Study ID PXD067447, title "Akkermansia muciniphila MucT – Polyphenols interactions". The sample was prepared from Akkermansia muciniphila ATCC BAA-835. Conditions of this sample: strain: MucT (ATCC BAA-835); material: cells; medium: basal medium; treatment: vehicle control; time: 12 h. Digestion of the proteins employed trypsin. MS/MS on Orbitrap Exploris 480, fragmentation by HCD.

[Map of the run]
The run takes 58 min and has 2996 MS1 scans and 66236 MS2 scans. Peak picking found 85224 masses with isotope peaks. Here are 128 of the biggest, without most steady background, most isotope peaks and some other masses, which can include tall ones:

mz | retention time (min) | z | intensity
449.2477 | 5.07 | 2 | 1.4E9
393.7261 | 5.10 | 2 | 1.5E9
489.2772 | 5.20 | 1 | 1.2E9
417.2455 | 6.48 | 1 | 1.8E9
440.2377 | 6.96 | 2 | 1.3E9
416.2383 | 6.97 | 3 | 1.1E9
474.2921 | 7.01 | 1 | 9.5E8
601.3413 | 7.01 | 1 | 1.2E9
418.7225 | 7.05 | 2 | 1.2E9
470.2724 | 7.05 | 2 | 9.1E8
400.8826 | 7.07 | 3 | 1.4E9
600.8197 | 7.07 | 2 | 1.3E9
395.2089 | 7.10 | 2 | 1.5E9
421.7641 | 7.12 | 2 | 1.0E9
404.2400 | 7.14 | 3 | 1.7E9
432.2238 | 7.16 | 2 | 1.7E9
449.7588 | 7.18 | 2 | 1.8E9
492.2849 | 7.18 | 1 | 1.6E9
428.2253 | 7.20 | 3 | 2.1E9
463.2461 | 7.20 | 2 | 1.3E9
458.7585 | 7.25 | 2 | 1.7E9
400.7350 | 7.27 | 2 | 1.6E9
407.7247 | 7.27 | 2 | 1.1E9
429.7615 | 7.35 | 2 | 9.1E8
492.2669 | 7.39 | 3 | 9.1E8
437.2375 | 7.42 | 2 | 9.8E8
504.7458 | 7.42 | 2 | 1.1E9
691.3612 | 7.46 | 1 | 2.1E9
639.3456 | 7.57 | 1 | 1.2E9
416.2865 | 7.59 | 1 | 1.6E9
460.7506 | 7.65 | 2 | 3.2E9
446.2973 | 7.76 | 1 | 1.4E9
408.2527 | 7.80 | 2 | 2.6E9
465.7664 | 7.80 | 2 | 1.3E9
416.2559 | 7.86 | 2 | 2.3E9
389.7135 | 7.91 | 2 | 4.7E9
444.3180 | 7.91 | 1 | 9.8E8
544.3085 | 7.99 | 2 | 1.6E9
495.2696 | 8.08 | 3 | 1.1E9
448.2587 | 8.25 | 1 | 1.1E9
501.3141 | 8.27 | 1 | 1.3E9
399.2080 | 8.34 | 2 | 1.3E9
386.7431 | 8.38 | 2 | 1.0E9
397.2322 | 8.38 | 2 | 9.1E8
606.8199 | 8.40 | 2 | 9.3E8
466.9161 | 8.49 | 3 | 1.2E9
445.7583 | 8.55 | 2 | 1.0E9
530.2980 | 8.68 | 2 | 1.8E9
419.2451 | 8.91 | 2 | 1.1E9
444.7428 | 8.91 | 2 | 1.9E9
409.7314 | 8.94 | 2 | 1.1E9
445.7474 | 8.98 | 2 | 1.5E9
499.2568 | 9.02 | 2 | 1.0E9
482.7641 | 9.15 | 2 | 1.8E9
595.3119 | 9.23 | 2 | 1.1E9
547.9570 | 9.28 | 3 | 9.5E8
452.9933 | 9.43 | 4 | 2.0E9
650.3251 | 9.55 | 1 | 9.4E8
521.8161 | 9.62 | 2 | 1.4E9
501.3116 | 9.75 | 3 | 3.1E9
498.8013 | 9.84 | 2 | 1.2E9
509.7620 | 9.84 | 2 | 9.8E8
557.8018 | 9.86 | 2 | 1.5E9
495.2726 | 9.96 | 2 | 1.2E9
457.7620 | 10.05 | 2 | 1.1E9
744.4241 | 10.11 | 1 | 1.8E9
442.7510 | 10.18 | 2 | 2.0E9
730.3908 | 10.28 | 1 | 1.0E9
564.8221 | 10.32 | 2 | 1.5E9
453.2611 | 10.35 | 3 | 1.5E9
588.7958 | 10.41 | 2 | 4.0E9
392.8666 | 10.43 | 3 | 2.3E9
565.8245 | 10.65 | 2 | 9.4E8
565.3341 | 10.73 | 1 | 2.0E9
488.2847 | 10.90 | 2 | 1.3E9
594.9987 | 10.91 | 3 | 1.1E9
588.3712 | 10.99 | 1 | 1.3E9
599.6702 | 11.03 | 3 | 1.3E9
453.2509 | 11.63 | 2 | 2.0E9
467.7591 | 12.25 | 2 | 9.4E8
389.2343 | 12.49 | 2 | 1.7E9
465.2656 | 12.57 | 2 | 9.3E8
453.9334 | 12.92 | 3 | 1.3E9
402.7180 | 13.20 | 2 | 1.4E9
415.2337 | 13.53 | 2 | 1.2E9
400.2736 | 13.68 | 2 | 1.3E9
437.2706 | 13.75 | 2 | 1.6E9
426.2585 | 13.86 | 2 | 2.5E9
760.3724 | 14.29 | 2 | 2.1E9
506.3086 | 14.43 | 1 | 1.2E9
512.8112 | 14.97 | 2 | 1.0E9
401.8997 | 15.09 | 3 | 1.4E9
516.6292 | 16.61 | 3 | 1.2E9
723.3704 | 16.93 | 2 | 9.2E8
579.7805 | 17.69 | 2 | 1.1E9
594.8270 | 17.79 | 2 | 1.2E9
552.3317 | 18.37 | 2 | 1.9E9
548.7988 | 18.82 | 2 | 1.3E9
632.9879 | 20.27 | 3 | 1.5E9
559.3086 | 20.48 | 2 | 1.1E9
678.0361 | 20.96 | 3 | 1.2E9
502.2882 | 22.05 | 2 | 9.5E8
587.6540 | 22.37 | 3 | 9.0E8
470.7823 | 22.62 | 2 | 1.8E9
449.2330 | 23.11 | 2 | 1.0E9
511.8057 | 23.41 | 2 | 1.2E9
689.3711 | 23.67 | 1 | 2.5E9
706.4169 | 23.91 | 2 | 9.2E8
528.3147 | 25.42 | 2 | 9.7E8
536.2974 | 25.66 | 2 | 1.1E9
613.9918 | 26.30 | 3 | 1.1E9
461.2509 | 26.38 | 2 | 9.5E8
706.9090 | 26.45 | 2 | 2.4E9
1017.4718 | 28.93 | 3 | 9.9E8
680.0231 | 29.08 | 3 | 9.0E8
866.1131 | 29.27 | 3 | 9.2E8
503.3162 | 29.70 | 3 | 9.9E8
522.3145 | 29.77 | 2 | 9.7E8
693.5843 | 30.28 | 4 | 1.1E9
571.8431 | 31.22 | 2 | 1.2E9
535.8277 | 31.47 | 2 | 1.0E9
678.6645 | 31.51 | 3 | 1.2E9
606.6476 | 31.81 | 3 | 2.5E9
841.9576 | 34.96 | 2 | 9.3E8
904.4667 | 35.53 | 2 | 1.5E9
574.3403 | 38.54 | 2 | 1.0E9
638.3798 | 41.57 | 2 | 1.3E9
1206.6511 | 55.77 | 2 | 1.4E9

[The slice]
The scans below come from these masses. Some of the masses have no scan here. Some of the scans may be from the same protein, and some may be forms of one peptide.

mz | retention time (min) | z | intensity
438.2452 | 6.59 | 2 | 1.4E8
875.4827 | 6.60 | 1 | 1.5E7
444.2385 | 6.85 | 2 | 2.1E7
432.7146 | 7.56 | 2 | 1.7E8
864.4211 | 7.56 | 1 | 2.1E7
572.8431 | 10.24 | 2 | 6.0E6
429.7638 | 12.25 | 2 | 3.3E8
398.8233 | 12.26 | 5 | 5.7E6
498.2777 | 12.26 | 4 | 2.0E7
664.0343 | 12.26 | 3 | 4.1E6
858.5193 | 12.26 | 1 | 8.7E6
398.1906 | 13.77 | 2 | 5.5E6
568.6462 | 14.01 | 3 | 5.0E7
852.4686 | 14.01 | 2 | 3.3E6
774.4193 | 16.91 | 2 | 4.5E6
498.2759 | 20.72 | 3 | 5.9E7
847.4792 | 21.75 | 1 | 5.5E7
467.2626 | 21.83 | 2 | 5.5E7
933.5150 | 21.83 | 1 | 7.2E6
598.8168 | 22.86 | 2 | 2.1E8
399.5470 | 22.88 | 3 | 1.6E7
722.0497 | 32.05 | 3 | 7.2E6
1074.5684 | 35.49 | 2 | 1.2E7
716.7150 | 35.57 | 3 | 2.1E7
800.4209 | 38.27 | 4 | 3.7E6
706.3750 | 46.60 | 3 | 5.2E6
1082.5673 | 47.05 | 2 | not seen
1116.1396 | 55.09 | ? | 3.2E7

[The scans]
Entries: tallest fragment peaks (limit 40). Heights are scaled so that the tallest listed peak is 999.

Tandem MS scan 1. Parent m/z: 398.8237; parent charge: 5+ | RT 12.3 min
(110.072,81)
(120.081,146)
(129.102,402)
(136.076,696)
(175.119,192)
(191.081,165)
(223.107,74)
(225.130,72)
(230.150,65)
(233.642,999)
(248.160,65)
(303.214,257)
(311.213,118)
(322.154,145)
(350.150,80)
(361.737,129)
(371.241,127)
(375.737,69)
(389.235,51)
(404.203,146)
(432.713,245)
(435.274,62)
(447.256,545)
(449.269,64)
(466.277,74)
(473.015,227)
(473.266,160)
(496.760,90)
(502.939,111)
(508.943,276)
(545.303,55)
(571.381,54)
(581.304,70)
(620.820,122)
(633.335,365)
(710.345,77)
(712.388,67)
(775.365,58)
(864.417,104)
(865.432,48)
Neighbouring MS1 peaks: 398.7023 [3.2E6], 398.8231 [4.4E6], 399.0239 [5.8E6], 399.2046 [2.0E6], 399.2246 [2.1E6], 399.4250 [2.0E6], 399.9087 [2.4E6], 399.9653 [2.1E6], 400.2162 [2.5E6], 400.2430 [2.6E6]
Sequence: TGKRPPIFTKGPEDYKR
ID confidence: 99%
Protein: Glycosyl hydrolase family 109 protein 1 (Amuc_0017, B2UL75)
Ions assigned: y_1 = 175.12, y_2 = 303.21, y_3 = 466.28, y_3++ = 233.64, y_4 = 581.30, y_5 = 710.35, y_6++ = 404.20, y_7 = 864.42, y_7++ = 432.71, y_8++ = 496.76, y_10++ = 620.82, b_7++ = 375.74, b_8++ = 449.27, b_14+++ = 508.94, y_3-NH3++ = 225.13, int. TK = 230.15, imm F = 120.08, imm Y = 136.08

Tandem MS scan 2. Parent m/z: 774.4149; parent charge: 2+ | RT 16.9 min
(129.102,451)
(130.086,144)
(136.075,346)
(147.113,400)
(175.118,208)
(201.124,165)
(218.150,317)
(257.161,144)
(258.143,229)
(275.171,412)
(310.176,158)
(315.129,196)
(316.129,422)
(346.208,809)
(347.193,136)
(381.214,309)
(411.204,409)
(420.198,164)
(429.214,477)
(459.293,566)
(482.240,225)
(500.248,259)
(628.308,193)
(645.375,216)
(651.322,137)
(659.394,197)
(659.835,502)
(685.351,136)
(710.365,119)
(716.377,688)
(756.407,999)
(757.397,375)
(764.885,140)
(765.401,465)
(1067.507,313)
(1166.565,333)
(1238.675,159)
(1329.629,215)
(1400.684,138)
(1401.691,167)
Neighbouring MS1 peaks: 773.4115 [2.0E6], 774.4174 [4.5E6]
Sequence: RPPIFTKGPEDYK
ID confidence: 50%
Could also be: KARGAFFGPSFAYK isolated at M+1 - 5%
More than one sequence is compatible with the scan.
Protein: Glycosyl hydrolase family 109 protein 1 (Amuc_0017, B2UL75), if the peptide is right
Ions assigned, assuming the first: y_1 = 147.11, y_2 = 310.18, b_11 = 1238.68, b_12 = 1401.69, y_1-H2O = 129.10, y_1-NH3 = 130.09, y_9-NH3 = 1067.51, precursor-H2O++ = 765.40, imm Y = 136.08

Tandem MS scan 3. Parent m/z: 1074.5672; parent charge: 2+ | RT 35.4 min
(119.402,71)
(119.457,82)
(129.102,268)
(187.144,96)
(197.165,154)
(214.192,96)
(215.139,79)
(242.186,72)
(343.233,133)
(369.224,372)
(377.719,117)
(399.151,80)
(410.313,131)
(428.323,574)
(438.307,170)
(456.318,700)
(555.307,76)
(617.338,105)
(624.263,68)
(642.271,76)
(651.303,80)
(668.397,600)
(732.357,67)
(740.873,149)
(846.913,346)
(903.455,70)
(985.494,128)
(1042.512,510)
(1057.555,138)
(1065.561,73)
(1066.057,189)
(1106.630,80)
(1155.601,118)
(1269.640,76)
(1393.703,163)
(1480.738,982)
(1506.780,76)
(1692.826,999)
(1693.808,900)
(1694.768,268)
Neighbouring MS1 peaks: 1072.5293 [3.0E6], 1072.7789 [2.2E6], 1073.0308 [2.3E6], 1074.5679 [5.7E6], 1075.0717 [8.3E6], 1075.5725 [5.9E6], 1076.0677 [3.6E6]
Sequence: KITIPDPNNIGPMTTWPPR
ID confidence: 99%
Protein: Glycosyl hydrolase family 109 protein 1 (Amuc_0017, B2UL75)
Ions assigned: y_3 = 369.22, y_4 = 555.31, y_8 = 985.49, y_9 = 1042.51, y_10 = 1155.60, y_11 = 1269.64, y_13 = 1480.74, y_13++ = 740.87, y_15 = 1692.83, y_15++ = 846.91, y_16++ = 903.46, b_2 = 242.19, b_3 = 343.23, b_4 = 456.32, b_6 = 668.40, b_10 = 1106.63, y_13-NH3++ = 732.36, b_4-H2O = 438.31, a_2 = 214.19, a_4 = 428.32, precursor-H2O++ = 1065.56, precursor-NH3++ = 1066.06, int. IT-CO = 187.14, int. IT = 215.14

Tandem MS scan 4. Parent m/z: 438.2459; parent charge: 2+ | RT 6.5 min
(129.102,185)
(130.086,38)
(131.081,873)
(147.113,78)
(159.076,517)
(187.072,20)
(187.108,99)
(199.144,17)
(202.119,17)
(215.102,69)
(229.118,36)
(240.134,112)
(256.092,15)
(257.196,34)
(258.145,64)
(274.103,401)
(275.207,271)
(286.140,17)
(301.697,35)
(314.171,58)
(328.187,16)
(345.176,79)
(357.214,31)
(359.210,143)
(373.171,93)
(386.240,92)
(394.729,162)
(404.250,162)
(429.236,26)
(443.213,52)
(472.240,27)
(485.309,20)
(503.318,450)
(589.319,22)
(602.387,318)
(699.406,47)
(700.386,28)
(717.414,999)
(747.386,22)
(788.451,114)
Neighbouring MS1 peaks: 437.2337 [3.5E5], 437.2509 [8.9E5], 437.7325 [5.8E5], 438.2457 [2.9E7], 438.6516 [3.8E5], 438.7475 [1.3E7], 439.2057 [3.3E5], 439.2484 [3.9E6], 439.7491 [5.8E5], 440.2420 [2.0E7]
Sequence: SADVVEKK
ID confidence: 99%
Protein: Glycosyl hydrolase family 109 protein 1 (Amuc_0017, B2UL75)
Ions assigned: y_1 = 147.11, y_2 = 275.21, y_3 = 404.25, y_4 = 503.32, y_5 = 602.39, y_5++ = 301.70, y_6 = 717.41, y_6++ = 359.21, y_7 = 788.45, y_7++ = 394.73, b_2 = 159.08, b_3 = 274.10, b_4 = 373.17, b_5 = 472.24, y_1-H2O = 129.10, y_1-NH3 = 130.09, y_2-H2O = 257.20, y_3-H2O = 386.24, y_4-H2O = 485.31, y_6-H2O = 699.41, y_6-NH3 = 700.39, b_3-H2O = 256.09, a_2 = 131.08, a_4 = 345.18, precursor-H2O++ = 429.24, int. AD = 187.07, int. DV-CO = 187.11, int. VV = 199.14, int. DV = 215.10, int. VE = 229.12, int. EK-H2O = 240.13, int. EK = 258.15, int. ADV = 286.14, int. DVV = 314.17, int. VVE = 328.19, int. VEK = 357.21, int. DVVE = 443.21

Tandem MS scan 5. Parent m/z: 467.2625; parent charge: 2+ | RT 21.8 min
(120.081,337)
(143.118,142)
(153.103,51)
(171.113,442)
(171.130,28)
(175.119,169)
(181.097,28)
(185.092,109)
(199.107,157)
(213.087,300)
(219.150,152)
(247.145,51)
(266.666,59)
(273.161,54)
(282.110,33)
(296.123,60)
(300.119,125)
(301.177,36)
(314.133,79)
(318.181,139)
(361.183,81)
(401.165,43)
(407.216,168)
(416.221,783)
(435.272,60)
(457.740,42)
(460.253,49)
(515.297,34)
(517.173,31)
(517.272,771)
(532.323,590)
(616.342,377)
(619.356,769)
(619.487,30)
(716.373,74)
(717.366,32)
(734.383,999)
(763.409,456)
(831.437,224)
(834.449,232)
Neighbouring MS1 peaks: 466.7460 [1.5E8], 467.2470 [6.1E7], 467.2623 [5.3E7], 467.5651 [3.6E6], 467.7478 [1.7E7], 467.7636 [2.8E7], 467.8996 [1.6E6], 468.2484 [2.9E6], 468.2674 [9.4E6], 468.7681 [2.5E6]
Sequence: VAFVGVGER
ID confidence: 99%
Protein: Glycosyl hydrolase family 109 protein 1 (Amuc_0017, B2UL75)
Ions assigned: y_1 = 175.12, y_3 = 361.18, y_4 = 460.25, y_5 = 517.27, y_6 = 616.34, y_7 = 763.41, y_8 = 834.45, b_2 = 171.11, b_3 = 318.18, b_2-H2O = 153.10, a_2 = 143.12, imm F = 120.08
Likely co-fragmented peptide: TPDSPFIR [z=2] - b_2 = 199.11, b_3 = 314.13, b_4 = 401.17, y_3 = 435.27, y_4 = 532.32, y_5 = 619.36, y_6 = 734.38, y_7 = 831.44

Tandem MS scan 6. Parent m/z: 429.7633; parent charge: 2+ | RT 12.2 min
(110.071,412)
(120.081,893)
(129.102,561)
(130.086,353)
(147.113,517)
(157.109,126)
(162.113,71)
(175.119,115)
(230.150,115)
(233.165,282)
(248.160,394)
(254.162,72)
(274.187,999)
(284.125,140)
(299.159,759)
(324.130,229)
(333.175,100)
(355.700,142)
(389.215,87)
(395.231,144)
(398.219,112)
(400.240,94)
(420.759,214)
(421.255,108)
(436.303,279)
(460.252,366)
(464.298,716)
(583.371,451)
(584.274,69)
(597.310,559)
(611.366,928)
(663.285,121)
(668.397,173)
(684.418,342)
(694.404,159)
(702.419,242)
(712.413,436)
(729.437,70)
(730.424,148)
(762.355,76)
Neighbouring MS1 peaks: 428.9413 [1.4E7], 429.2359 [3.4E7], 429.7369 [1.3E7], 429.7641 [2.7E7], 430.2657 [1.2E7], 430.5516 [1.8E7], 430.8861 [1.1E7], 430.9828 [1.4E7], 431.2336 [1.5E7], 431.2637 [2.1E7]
Sequence: RPPIFTK
ID confidence: 99%
Protein: Glycosyl hydrolase family 109 protein 1 (Amuc_0017, B2UL75)
Ions assigned: y_1 = 147.11, y_2 = 248.16, y_3 = 395.23, y_6 = 702.42, b_2 = 254.16, b_4 = 464.30, b_5 = 611.37, b_6 = 712.41, y_1-H2O = 129.10, y_1-NH3 = 130.09, y_2-H2O = 230.15, b_6-H2O = 694.40, a_4 = 436.30, a_5 = 583.37, a_6 = 684.42, precursor-H2O++ = 420.76, precursor-NH3++ = 421.26, imm F = 120.08

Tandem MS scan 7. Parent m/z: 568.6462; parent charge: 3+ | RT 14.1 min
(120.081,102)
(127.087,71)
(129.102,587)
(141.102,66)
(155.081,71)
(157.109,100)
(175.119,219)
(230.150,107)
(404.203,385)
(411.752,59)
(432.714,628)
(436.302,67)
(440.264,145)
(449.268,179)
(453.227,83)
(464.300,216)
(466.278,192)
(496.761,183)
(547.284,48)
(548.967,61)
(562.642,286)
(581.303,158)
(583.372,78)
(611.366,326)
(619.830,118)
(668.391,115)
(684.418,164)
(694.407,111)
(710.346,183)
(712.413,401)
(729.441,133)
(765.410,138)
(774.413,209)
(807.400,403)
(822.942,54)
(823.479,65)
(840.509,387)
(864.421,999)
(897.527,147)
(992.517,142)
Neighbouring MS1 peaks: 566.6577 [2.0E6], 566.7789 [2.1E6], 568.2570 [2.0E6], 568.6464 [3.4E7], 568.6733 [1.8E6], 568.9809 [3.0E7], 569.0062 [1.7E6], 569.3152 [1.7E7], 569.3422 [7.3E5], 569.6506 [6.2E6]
Against scan 1, this peptide measures about 286.17 Da lighter. Recurring here: scan 1's y_1, y_3, y_4, y_5, y_6++, y_7, y_7++ and y_8++.
Sequence: RPPIFTKGPEDYKR
ID confidence: 99%
Protein: Glycosyl hydrolase family 109 protein 1 (Amuc_0017, B2UL75)
Ions assigned: y_1 = 175.12, y_3 = 466.28, y_4 = 581.30, y_5 = 710.35, y_6 = 807.40, y_6++ = 404.20, y_7 = 864.42, y_7++ = 432.71, y_8 = 992.52, y_8++ = 496.76, y_9++ = 547.28, y_13++ = 774.41, b_4 = 464.30, b_5 = 611.37, b_6 = 712.41, b_7 = 840.51, b_8 = 897.53, b_8++ = 449.27, b_11++ = 619.83, b_13++ = 765.41, y_1-H2O = 157.11, b_6-H2O = 694.41, b_7-NH3 = 823.48, b_7-H2O++ = 411.75, b_8-H2O++ = 440.26, a_4 = 436.30, a_5 = 583.37, a_6 = 684.42, precursor-H2O+++ = 562.64, int. GP-CO = 127.09, int. GP = 155.08, int. TK = 230.15, imm F = 120.08

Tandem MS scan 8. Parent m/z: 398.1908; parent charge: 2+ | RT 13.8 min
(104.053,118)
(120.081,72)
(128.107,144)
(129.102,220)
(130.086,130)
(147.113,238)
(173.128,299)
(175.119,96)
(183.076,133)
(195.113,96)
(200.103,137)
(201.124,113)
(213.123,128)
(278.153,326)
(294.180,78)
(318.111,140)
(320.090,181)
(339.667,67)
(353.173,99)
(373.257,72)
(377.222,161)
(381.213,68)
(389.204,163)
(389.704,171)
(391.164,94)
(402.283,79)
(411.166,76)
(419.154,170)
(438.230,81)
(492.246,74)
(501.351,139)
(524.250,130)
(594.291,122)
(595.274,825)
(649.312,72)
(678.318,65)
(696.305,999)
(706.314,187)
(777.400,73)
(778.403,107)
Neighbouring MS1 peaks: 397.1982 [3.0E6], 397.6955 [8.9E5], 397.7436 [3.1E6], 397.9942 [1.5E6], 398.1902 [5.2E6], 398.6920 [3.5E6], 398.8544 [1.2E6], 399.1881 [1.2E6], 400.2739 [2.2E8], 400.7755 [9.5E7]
Sequence: VTCDVMK
ID confidence: 99%
Protein: Glycosyl hydrolase family 109 protein 1 (Amuc_0017, B2UL75)
Ions assigned: y_1 = 147.11, y_2 = 278.15, y_3 = 377.22, y_4 = 492.25, y_6 = 696.31, b_2 = 201.12, b_4 = 419.15, y_1-H2O = 129.10, y_1-NH3 = 130.09, a_2 = 173.13, a_4 = 391.16, int. CDV = 318.11, int. TCD = 320.09, imm M = 104.05

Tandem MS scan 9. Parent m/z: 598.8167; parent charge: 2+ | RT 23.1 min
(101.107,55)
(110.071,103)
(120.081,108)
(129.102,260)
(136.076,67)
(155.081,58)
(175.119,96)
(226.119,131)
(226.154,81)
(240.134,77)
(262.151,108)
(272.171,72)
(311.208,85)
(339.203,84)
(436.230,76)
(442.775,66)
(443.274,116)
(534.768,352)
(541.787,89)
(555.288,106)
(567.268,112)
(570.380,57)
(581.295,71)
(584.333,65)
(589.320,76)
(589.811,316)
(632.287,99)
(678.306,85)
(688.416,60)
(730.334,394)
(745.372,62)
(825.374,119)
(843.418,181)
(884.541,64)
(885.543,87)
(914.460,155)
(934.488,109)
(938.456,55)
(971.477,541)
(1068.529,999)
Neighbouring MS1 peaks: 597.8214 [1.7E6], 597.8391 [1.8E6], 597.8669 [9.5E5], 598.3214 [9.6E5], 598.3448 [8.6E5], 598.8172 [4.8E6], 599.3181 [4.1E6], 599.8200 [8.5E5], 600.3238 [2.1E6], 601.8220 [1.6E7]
Sequence: KPGAIYMGGFR
ID confidence: 99%
Protein: Glycosyl hydrolase family 109 protein 1 (Amuc_0017, B2UL75)
Ions assigned: y_1 = 175.12, y_4 = 436.23, y_5 = 567.27, y_6 = 730.33, y_7 = 843.42, y_8 = 914.46, y_9 = 971.48, y_10 = 1068.53, y_10++ = 534.77, b_2 = 226.15, a_1 = 101.11, precursor-H2O++ = 589.81, int. PG = 155.08, int. PGA = 226.12, int. PGAI = 339.20, imm F = 120.08, imm Y = 136.08

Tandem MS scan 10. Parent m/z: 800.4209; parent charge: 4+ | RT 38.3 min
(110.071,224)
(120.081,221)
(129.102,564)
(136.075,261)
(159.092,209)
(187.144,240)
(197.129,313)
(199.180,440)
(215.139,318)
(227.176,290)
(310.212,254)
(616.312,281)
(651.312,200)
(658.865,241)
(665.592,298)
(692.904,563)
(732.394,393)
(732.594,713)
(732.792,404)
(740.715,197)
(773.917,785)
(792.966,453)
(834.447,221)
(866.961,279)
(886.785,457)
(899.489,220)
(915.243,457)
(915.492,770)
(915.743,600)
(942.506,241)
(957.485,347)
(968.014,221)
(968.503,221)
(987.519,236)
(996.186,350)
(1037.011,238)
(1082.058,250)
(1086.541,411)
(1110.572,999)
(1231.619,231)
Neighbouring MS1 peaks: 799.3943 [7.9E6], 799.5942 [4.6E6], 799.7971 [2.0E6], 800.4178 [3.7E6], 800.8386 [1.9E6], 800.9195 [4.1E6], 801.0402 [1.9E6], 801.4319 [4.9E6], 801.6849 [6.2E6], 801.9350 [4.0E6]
Sequence: ITIPDPNNIGPMTTWPPRKPGAIYMGGFR isolated at M+1
ID confidence: 80%
Could also be: ITVPDPNIIGPM(ox)TTWPPRKPGAIYMGGFR - 5%
More than one sequence is compatible with the scan.
Protein: Glycosyl hydrolase family 109 protein 1 (Amuc_0017, B2UL75), if the peptide is right
Ions assigned, assuming the first: y_14++ = 773.92, y_15++ = 866.96, y_17++ = 968.01, y_19++ = 1082.06, y_20++ = 1110.57, y_20+++ = 740.72, y_24+++ = 886.79, y_26+++ = 957.49, b_2 = 215.14, b_2-H2O = 197.13, b_3-H2O = 310.21, a_2 = 187.14, int. PDPNNI = 651.31, imm F = 120.08, imm Y = 136.08, imm W = 159.09

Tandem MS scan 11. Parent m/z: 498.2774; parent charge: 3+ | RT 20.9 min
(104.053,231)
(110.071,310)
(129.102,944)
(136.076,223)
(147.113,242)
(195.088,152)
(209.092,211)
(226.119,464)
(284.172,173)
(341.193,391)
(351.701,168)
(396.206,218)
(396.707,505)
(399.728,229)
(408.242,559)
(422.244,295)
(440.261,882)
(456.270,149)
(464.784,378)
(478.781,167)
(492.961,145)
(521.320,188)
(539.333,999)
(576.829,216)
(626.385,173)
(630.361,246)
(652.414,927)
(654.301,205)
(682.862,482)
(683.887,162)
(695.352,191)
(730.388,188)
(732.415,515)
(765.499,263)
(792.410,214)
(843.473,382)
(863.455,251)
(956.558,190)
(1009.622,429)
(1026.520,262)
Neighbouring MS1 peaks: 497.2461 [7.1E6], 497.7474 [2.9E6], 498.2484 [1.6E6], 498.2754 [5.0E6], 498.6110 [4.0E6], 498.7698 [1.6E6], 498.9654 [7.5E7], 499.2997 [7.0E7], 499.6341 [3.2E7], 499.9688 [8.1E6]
Against scan 9, the neutral mass is about 296.19 Da heavier. Shifted by that mass, divided by the ion's charge: that scan's y_4 to 732.42 (y_7 here), y_5 to 863.46 (y_8 here), y_6 to 1026.52 (y_9 here), y_10++ to 682.86 (y_13++ here).
Sequence: KPGAIYMGGFRAPK
ID confidence: 90%
Protein: Glycosyl hydrolase family 109 protein 1 (Amuc_0017, B2UL75)
Ions assigned: y_1 = 147.11, y_7 = 732.42, y_8 = 863.46, y_9 = 1026.52, y_13++ = 682.86, b_6 = 630.36, y_1-H2O = 129.10, imm M = 104.05, imm Y = 136.08
Likely co-fragmented peptide: DKNKPFLLVVGHK [z=3] - y_2 = 284.17, y_3 = 341.19, y_4 = 440.26, y_5 = 539.33, y_6 = 652.41, b_6 = 730.39, y_7 = 765.50, b_7 = 843.47, b_8 = 956.56, y_9 = 1009.62

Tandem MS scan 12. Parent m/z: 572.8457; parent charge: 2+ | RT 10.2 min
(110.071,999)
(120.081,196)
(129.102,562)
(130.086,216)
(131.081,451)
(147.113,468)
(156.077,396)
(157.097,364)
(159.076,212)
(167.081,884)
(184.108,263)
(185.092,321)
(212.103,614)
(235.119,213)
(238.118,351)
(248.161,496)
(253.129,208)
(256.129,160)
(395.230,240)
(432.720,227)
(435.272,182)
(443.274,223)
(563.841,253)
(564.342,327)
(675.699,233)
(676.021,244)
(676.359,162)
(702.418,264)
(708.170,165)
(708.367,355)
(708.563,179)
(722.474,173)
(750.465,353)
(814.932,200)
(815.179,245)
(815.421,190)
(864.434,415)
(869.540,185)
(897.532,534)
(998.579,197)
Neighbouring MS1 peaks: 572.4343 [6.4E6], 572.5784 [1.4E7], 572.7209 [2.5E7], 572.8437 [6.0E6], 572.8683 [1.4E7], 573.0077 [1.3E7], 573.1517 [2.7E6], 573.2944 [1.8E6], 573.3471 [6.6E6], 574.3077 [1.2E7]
Relative to scan 6, this peptide measures about 286.16 Da heavier. Shared peaks include that scan's y_1, y_2, y_3 and y_6. Moved by the same mass: that scan's b_4 to 750.47 (b_7 here), b_5 to 897.53 (b_8 here), b_6 to 998.58 (b_9 here).
Sequence: TGKRPPIFTK
ID confidence: 99%
Protein: Glycosyl hydrolase family 109 protein 1 (Amuc_0017, B2UL75)
Ions assigned: y_1 = 147.11, y_2 = 248.16, y_3 = 395.23, y_6 = 702.42, b_2 = 159.08, b_4 = 443.27, b_7 = 750.47, b_8 = 897.53, b_9 = 998.58, y_1-H2O = 129.10, y_1-NH3 = 130.09, a_2 = 131.08, a_8 = 869.54, precursor-H2O++ = 563.84, imm F = 120.08, precursor-H2O++ iso1 = 564.34

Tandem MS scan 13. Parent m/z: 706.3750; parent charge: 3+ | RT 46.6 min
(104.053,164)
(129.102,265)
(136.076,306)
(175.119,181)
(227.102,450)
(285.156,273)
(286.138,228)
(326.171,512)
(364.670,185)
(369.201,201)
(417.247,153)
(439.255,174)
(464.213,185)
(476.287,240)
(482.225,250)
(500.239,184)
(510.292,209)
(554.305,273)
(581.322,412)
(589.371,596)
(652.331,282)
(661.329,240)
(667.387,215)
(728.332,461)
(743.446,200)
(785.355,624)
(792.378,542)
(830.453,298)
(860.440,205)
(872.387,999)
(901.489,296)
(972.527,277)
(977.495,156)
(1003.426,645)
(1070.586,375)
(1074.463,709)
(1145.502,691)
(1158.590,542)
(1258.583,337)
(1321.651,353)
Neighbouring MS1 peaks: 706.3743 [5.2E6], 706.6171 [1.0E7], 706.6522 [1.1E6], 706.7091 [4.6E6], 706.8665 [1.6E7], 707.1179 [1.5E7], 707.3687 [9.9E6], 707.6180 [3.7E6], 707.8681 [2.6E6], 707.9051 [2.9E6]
Sequence: QGVIGDLLYGEAAYIHELR
ID confidence: 99%
Protein: Glycosyl hydrolase family 109 protein 1 (Amuc_0017, B2UL75)
Ions assigned: y_1 = 175.12, y_3 = 417.25, y_4 = 554.31, y_5 = 667.39, y_6 = 830.45, y_7 = 901.49, y_8 = 972.53, y_10 = 1158.59, y_11 = 1321.65, y_11++ = 661.33, y_15++ = 860.44, b_3 = 285.16, y_11-H2O++ = 652.33, int. IGD = 286.14, imm Y = 136.08

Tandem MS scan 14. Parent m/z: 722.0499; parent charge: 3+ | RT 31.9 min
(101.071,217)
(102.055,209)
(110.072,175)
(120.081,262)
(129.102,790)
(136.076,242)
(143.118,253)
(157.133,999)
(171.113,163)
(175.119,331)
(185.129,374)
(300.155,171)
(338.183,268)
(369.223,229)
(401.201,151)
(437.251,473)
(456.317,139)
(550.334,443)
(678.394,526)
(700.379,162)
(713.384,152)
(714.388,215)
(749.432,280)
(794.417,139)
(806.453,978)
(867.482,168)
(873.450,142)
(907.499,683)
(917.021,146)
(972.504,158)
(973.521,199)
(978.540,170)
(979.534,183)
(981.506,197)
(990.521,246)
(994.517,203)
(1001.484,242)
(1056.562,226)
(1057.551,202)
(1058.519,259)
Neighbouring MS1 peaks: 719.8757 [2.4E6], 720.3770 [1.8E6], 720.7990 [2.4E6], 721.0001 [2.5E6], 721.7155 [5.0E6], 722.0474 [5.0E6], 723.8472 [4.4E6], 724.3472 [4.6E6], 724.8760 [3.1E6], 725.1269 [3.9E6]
Sequence: AIDTLKLEGDEATGAQIVYR isolated at M+1
ID confidence: 90%
Protein: Chaperonin GroEL (groEL, B2UKV8)
Ions assigned: y_1 = 175.12, y_2 = 338.18, y_3 = 437.25, y_4 = 550.33, y_5 = 678.39, y_6 = 749.43, y_7 = 806.45, y_8 = 907.50, y_9 = 978.54, b_2 = 185.13, b_3 = 300.16, b_4 = 401.20, b_10 = 1056.56, y_16-NH3++ = 873.45, b_8-NH3 = 867.48, a_2 = 157.13, int. TLKL = 456.32, imm Q = 101.07, imm E = 102.06, imm Y = 136.08

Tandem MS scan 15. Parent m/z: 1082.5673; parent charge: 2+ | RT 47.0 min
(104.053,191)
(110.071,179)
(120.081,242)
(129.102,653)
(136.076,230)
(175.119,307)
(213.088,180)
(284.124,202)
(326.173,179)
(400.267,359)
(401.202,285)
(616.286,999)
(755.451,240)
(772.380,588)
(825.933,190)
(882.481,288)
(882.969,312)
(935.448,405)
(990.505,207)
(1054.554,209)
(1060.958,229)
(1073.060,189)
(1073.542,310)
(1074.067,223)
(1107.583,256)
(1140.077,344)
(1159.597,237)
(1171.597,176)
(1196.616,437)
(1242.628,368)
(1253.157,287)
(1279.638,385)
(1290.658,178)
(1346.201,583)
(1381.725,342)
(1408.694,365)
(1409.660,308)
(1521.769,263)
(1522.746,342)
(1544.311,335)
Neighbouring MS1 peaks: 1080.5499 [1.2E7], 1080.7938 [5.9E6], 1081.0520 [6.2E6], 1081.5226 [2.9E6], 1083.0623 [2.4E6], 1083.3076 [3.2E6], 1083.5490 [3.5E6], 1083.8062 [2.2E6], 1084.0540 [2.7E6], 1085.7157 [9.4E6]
Sequence: no reliable match

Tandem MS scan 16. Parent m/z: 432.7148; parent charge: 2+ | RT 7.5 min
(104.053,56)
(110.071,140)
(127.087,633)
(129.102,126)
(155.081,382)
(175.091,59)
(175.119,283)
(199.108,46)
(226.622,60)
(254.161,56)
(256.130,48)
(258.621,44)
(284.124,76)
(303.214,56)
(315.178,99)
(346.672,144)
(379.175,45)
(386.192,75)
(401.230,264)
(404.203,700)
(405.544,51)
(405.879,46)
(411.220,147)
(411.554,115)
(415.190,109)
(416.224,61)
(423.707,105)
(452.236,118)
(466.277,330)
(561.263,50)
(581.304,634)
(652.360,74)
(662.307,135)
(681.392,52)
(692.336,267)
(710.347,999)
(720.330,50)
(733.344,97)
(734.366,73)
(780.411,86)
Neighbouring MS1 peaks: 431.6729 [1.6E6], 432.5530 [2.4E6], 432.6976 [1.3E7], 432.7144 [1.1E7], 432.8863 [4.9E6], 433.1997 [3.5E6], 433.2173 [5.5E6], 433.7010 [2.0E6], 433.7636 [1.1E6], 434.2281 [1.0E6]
Relative to scan 7, this peptide measures about 839.50 Da lighter. Recurring here: that scan's y_1, y_3, y_4, y_5 and y_6++.
Sequence: GPEDYKR
ID confidence: 99%
Protein: Glycosyl hydrolase family 109 protein 1 (Amuc_0017, B2UL75)
Ions assigned: y_1 = 175.12, y_2 = 303.21, y_3 = 466.28, y_4 = 581.30, y_5 = 710.35, y_6++ = 404.20, b_2 = 155.08, b_3 = 284.12, y_5-H2O = 692.34, y_5-H2O++ = 346.67, a_2 = 127.09, a_3 = 256.13, precursor-H2O++ = 423.71
Likely co-fragmented peptide: RPFPPGQHGM(ox)R [z=3] - b_2 = 254.16, y_3 = 379.18, b_3 = 401.23, b_6 = 652.36, b_7 = 780.41

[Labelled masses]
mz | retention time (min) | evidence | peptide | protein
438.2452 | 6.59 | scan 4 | SADVVEKK | Amuc_0017
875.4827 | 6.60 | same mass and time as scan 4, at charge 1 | SADVVEKK | Amuc_0017
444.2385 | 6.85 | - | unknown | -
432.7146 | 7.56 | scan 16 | GPEDYKR | Amuc_0017
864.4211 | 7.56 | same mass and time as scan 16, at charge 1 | GPEDYKR | Amuc_0017
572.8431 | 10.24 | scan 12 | TGKRPPIFTK | Amuc_0017
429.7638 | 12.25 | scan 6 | RPPIFTK | Amuc_0017
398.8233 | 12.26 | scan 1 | TGKRPPIFTKGPEDYKR | Amuc_0017
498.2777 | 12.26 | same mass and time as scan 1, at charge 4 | TGKRPPIFTKGPEDYKR | Amuc_0017
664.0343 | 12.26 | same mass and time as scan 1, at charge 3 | TGKRPPIFTKGPEDYKR | Amuc_0017
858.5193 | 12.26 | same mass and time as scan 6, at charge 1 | RPPIFTK | Amuc_0017
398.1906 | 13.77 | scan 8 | VTCDVMK | Amuc_0017
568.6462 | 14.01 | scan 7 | RPPIFTKGPEDYKR | Amuc_0017
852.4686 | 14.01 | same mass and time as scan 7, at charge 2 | RPPIFTKGPEDYKR | Amuc_0017
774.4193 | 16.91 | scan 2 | RPPIFTKGPEDYK (uncertain) | Amuc_0017, if the peptide is right
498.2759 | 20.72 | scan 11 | KPGAIYMGGFRAPK | Amuc_0017
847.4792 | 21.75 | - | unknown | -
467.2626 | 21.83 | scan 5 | VAFVGVGER | Amuc_0017
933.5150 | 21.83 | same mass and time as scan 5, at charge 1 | VAFVGVGER | Amuc_0017
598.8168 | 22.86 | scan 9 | KPGAIYMGGFR | Amuc_0017
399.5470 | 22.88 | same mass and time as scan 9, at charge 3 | KPGAIYMGGFR | Amuc_0017
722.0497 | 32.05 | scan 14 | AIDTLKLEGDEATGAQIVYR isolated at M+1 | groEL
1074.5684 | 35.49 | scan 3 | KITIPDPNNIGPMTTWPPR | Amuc_0017
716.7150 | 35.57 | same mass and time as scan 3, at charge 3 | KITIPDPNNIGPMTTWPPR | Amuc_0017
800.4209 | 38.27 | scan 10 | ITIPDPNNIGPMTTWPPRKPGAIYMGGFR isolated at M+1 (uncertain) | Amuc_0017, if the peptide is right
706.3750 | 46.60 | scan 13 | QGVIGDLLYGEAAYIHELR | Amuc_0017
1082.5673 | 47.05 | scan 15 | unknown | -
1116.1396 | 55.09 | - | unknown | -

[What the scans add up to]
- Scans 1, 3, 4, 5, 6, 7, 8, 9, 11, 12, 13 and 16: 12 peptides of Glycosyl hydrolase family 109 protein 1 (Amuc_0017, B2UL75). These scans cover residues 39-71, 77-85, 115-139, 161-167 and 220-238 of its 481 residues. Scans 2 and 10 may belong here too.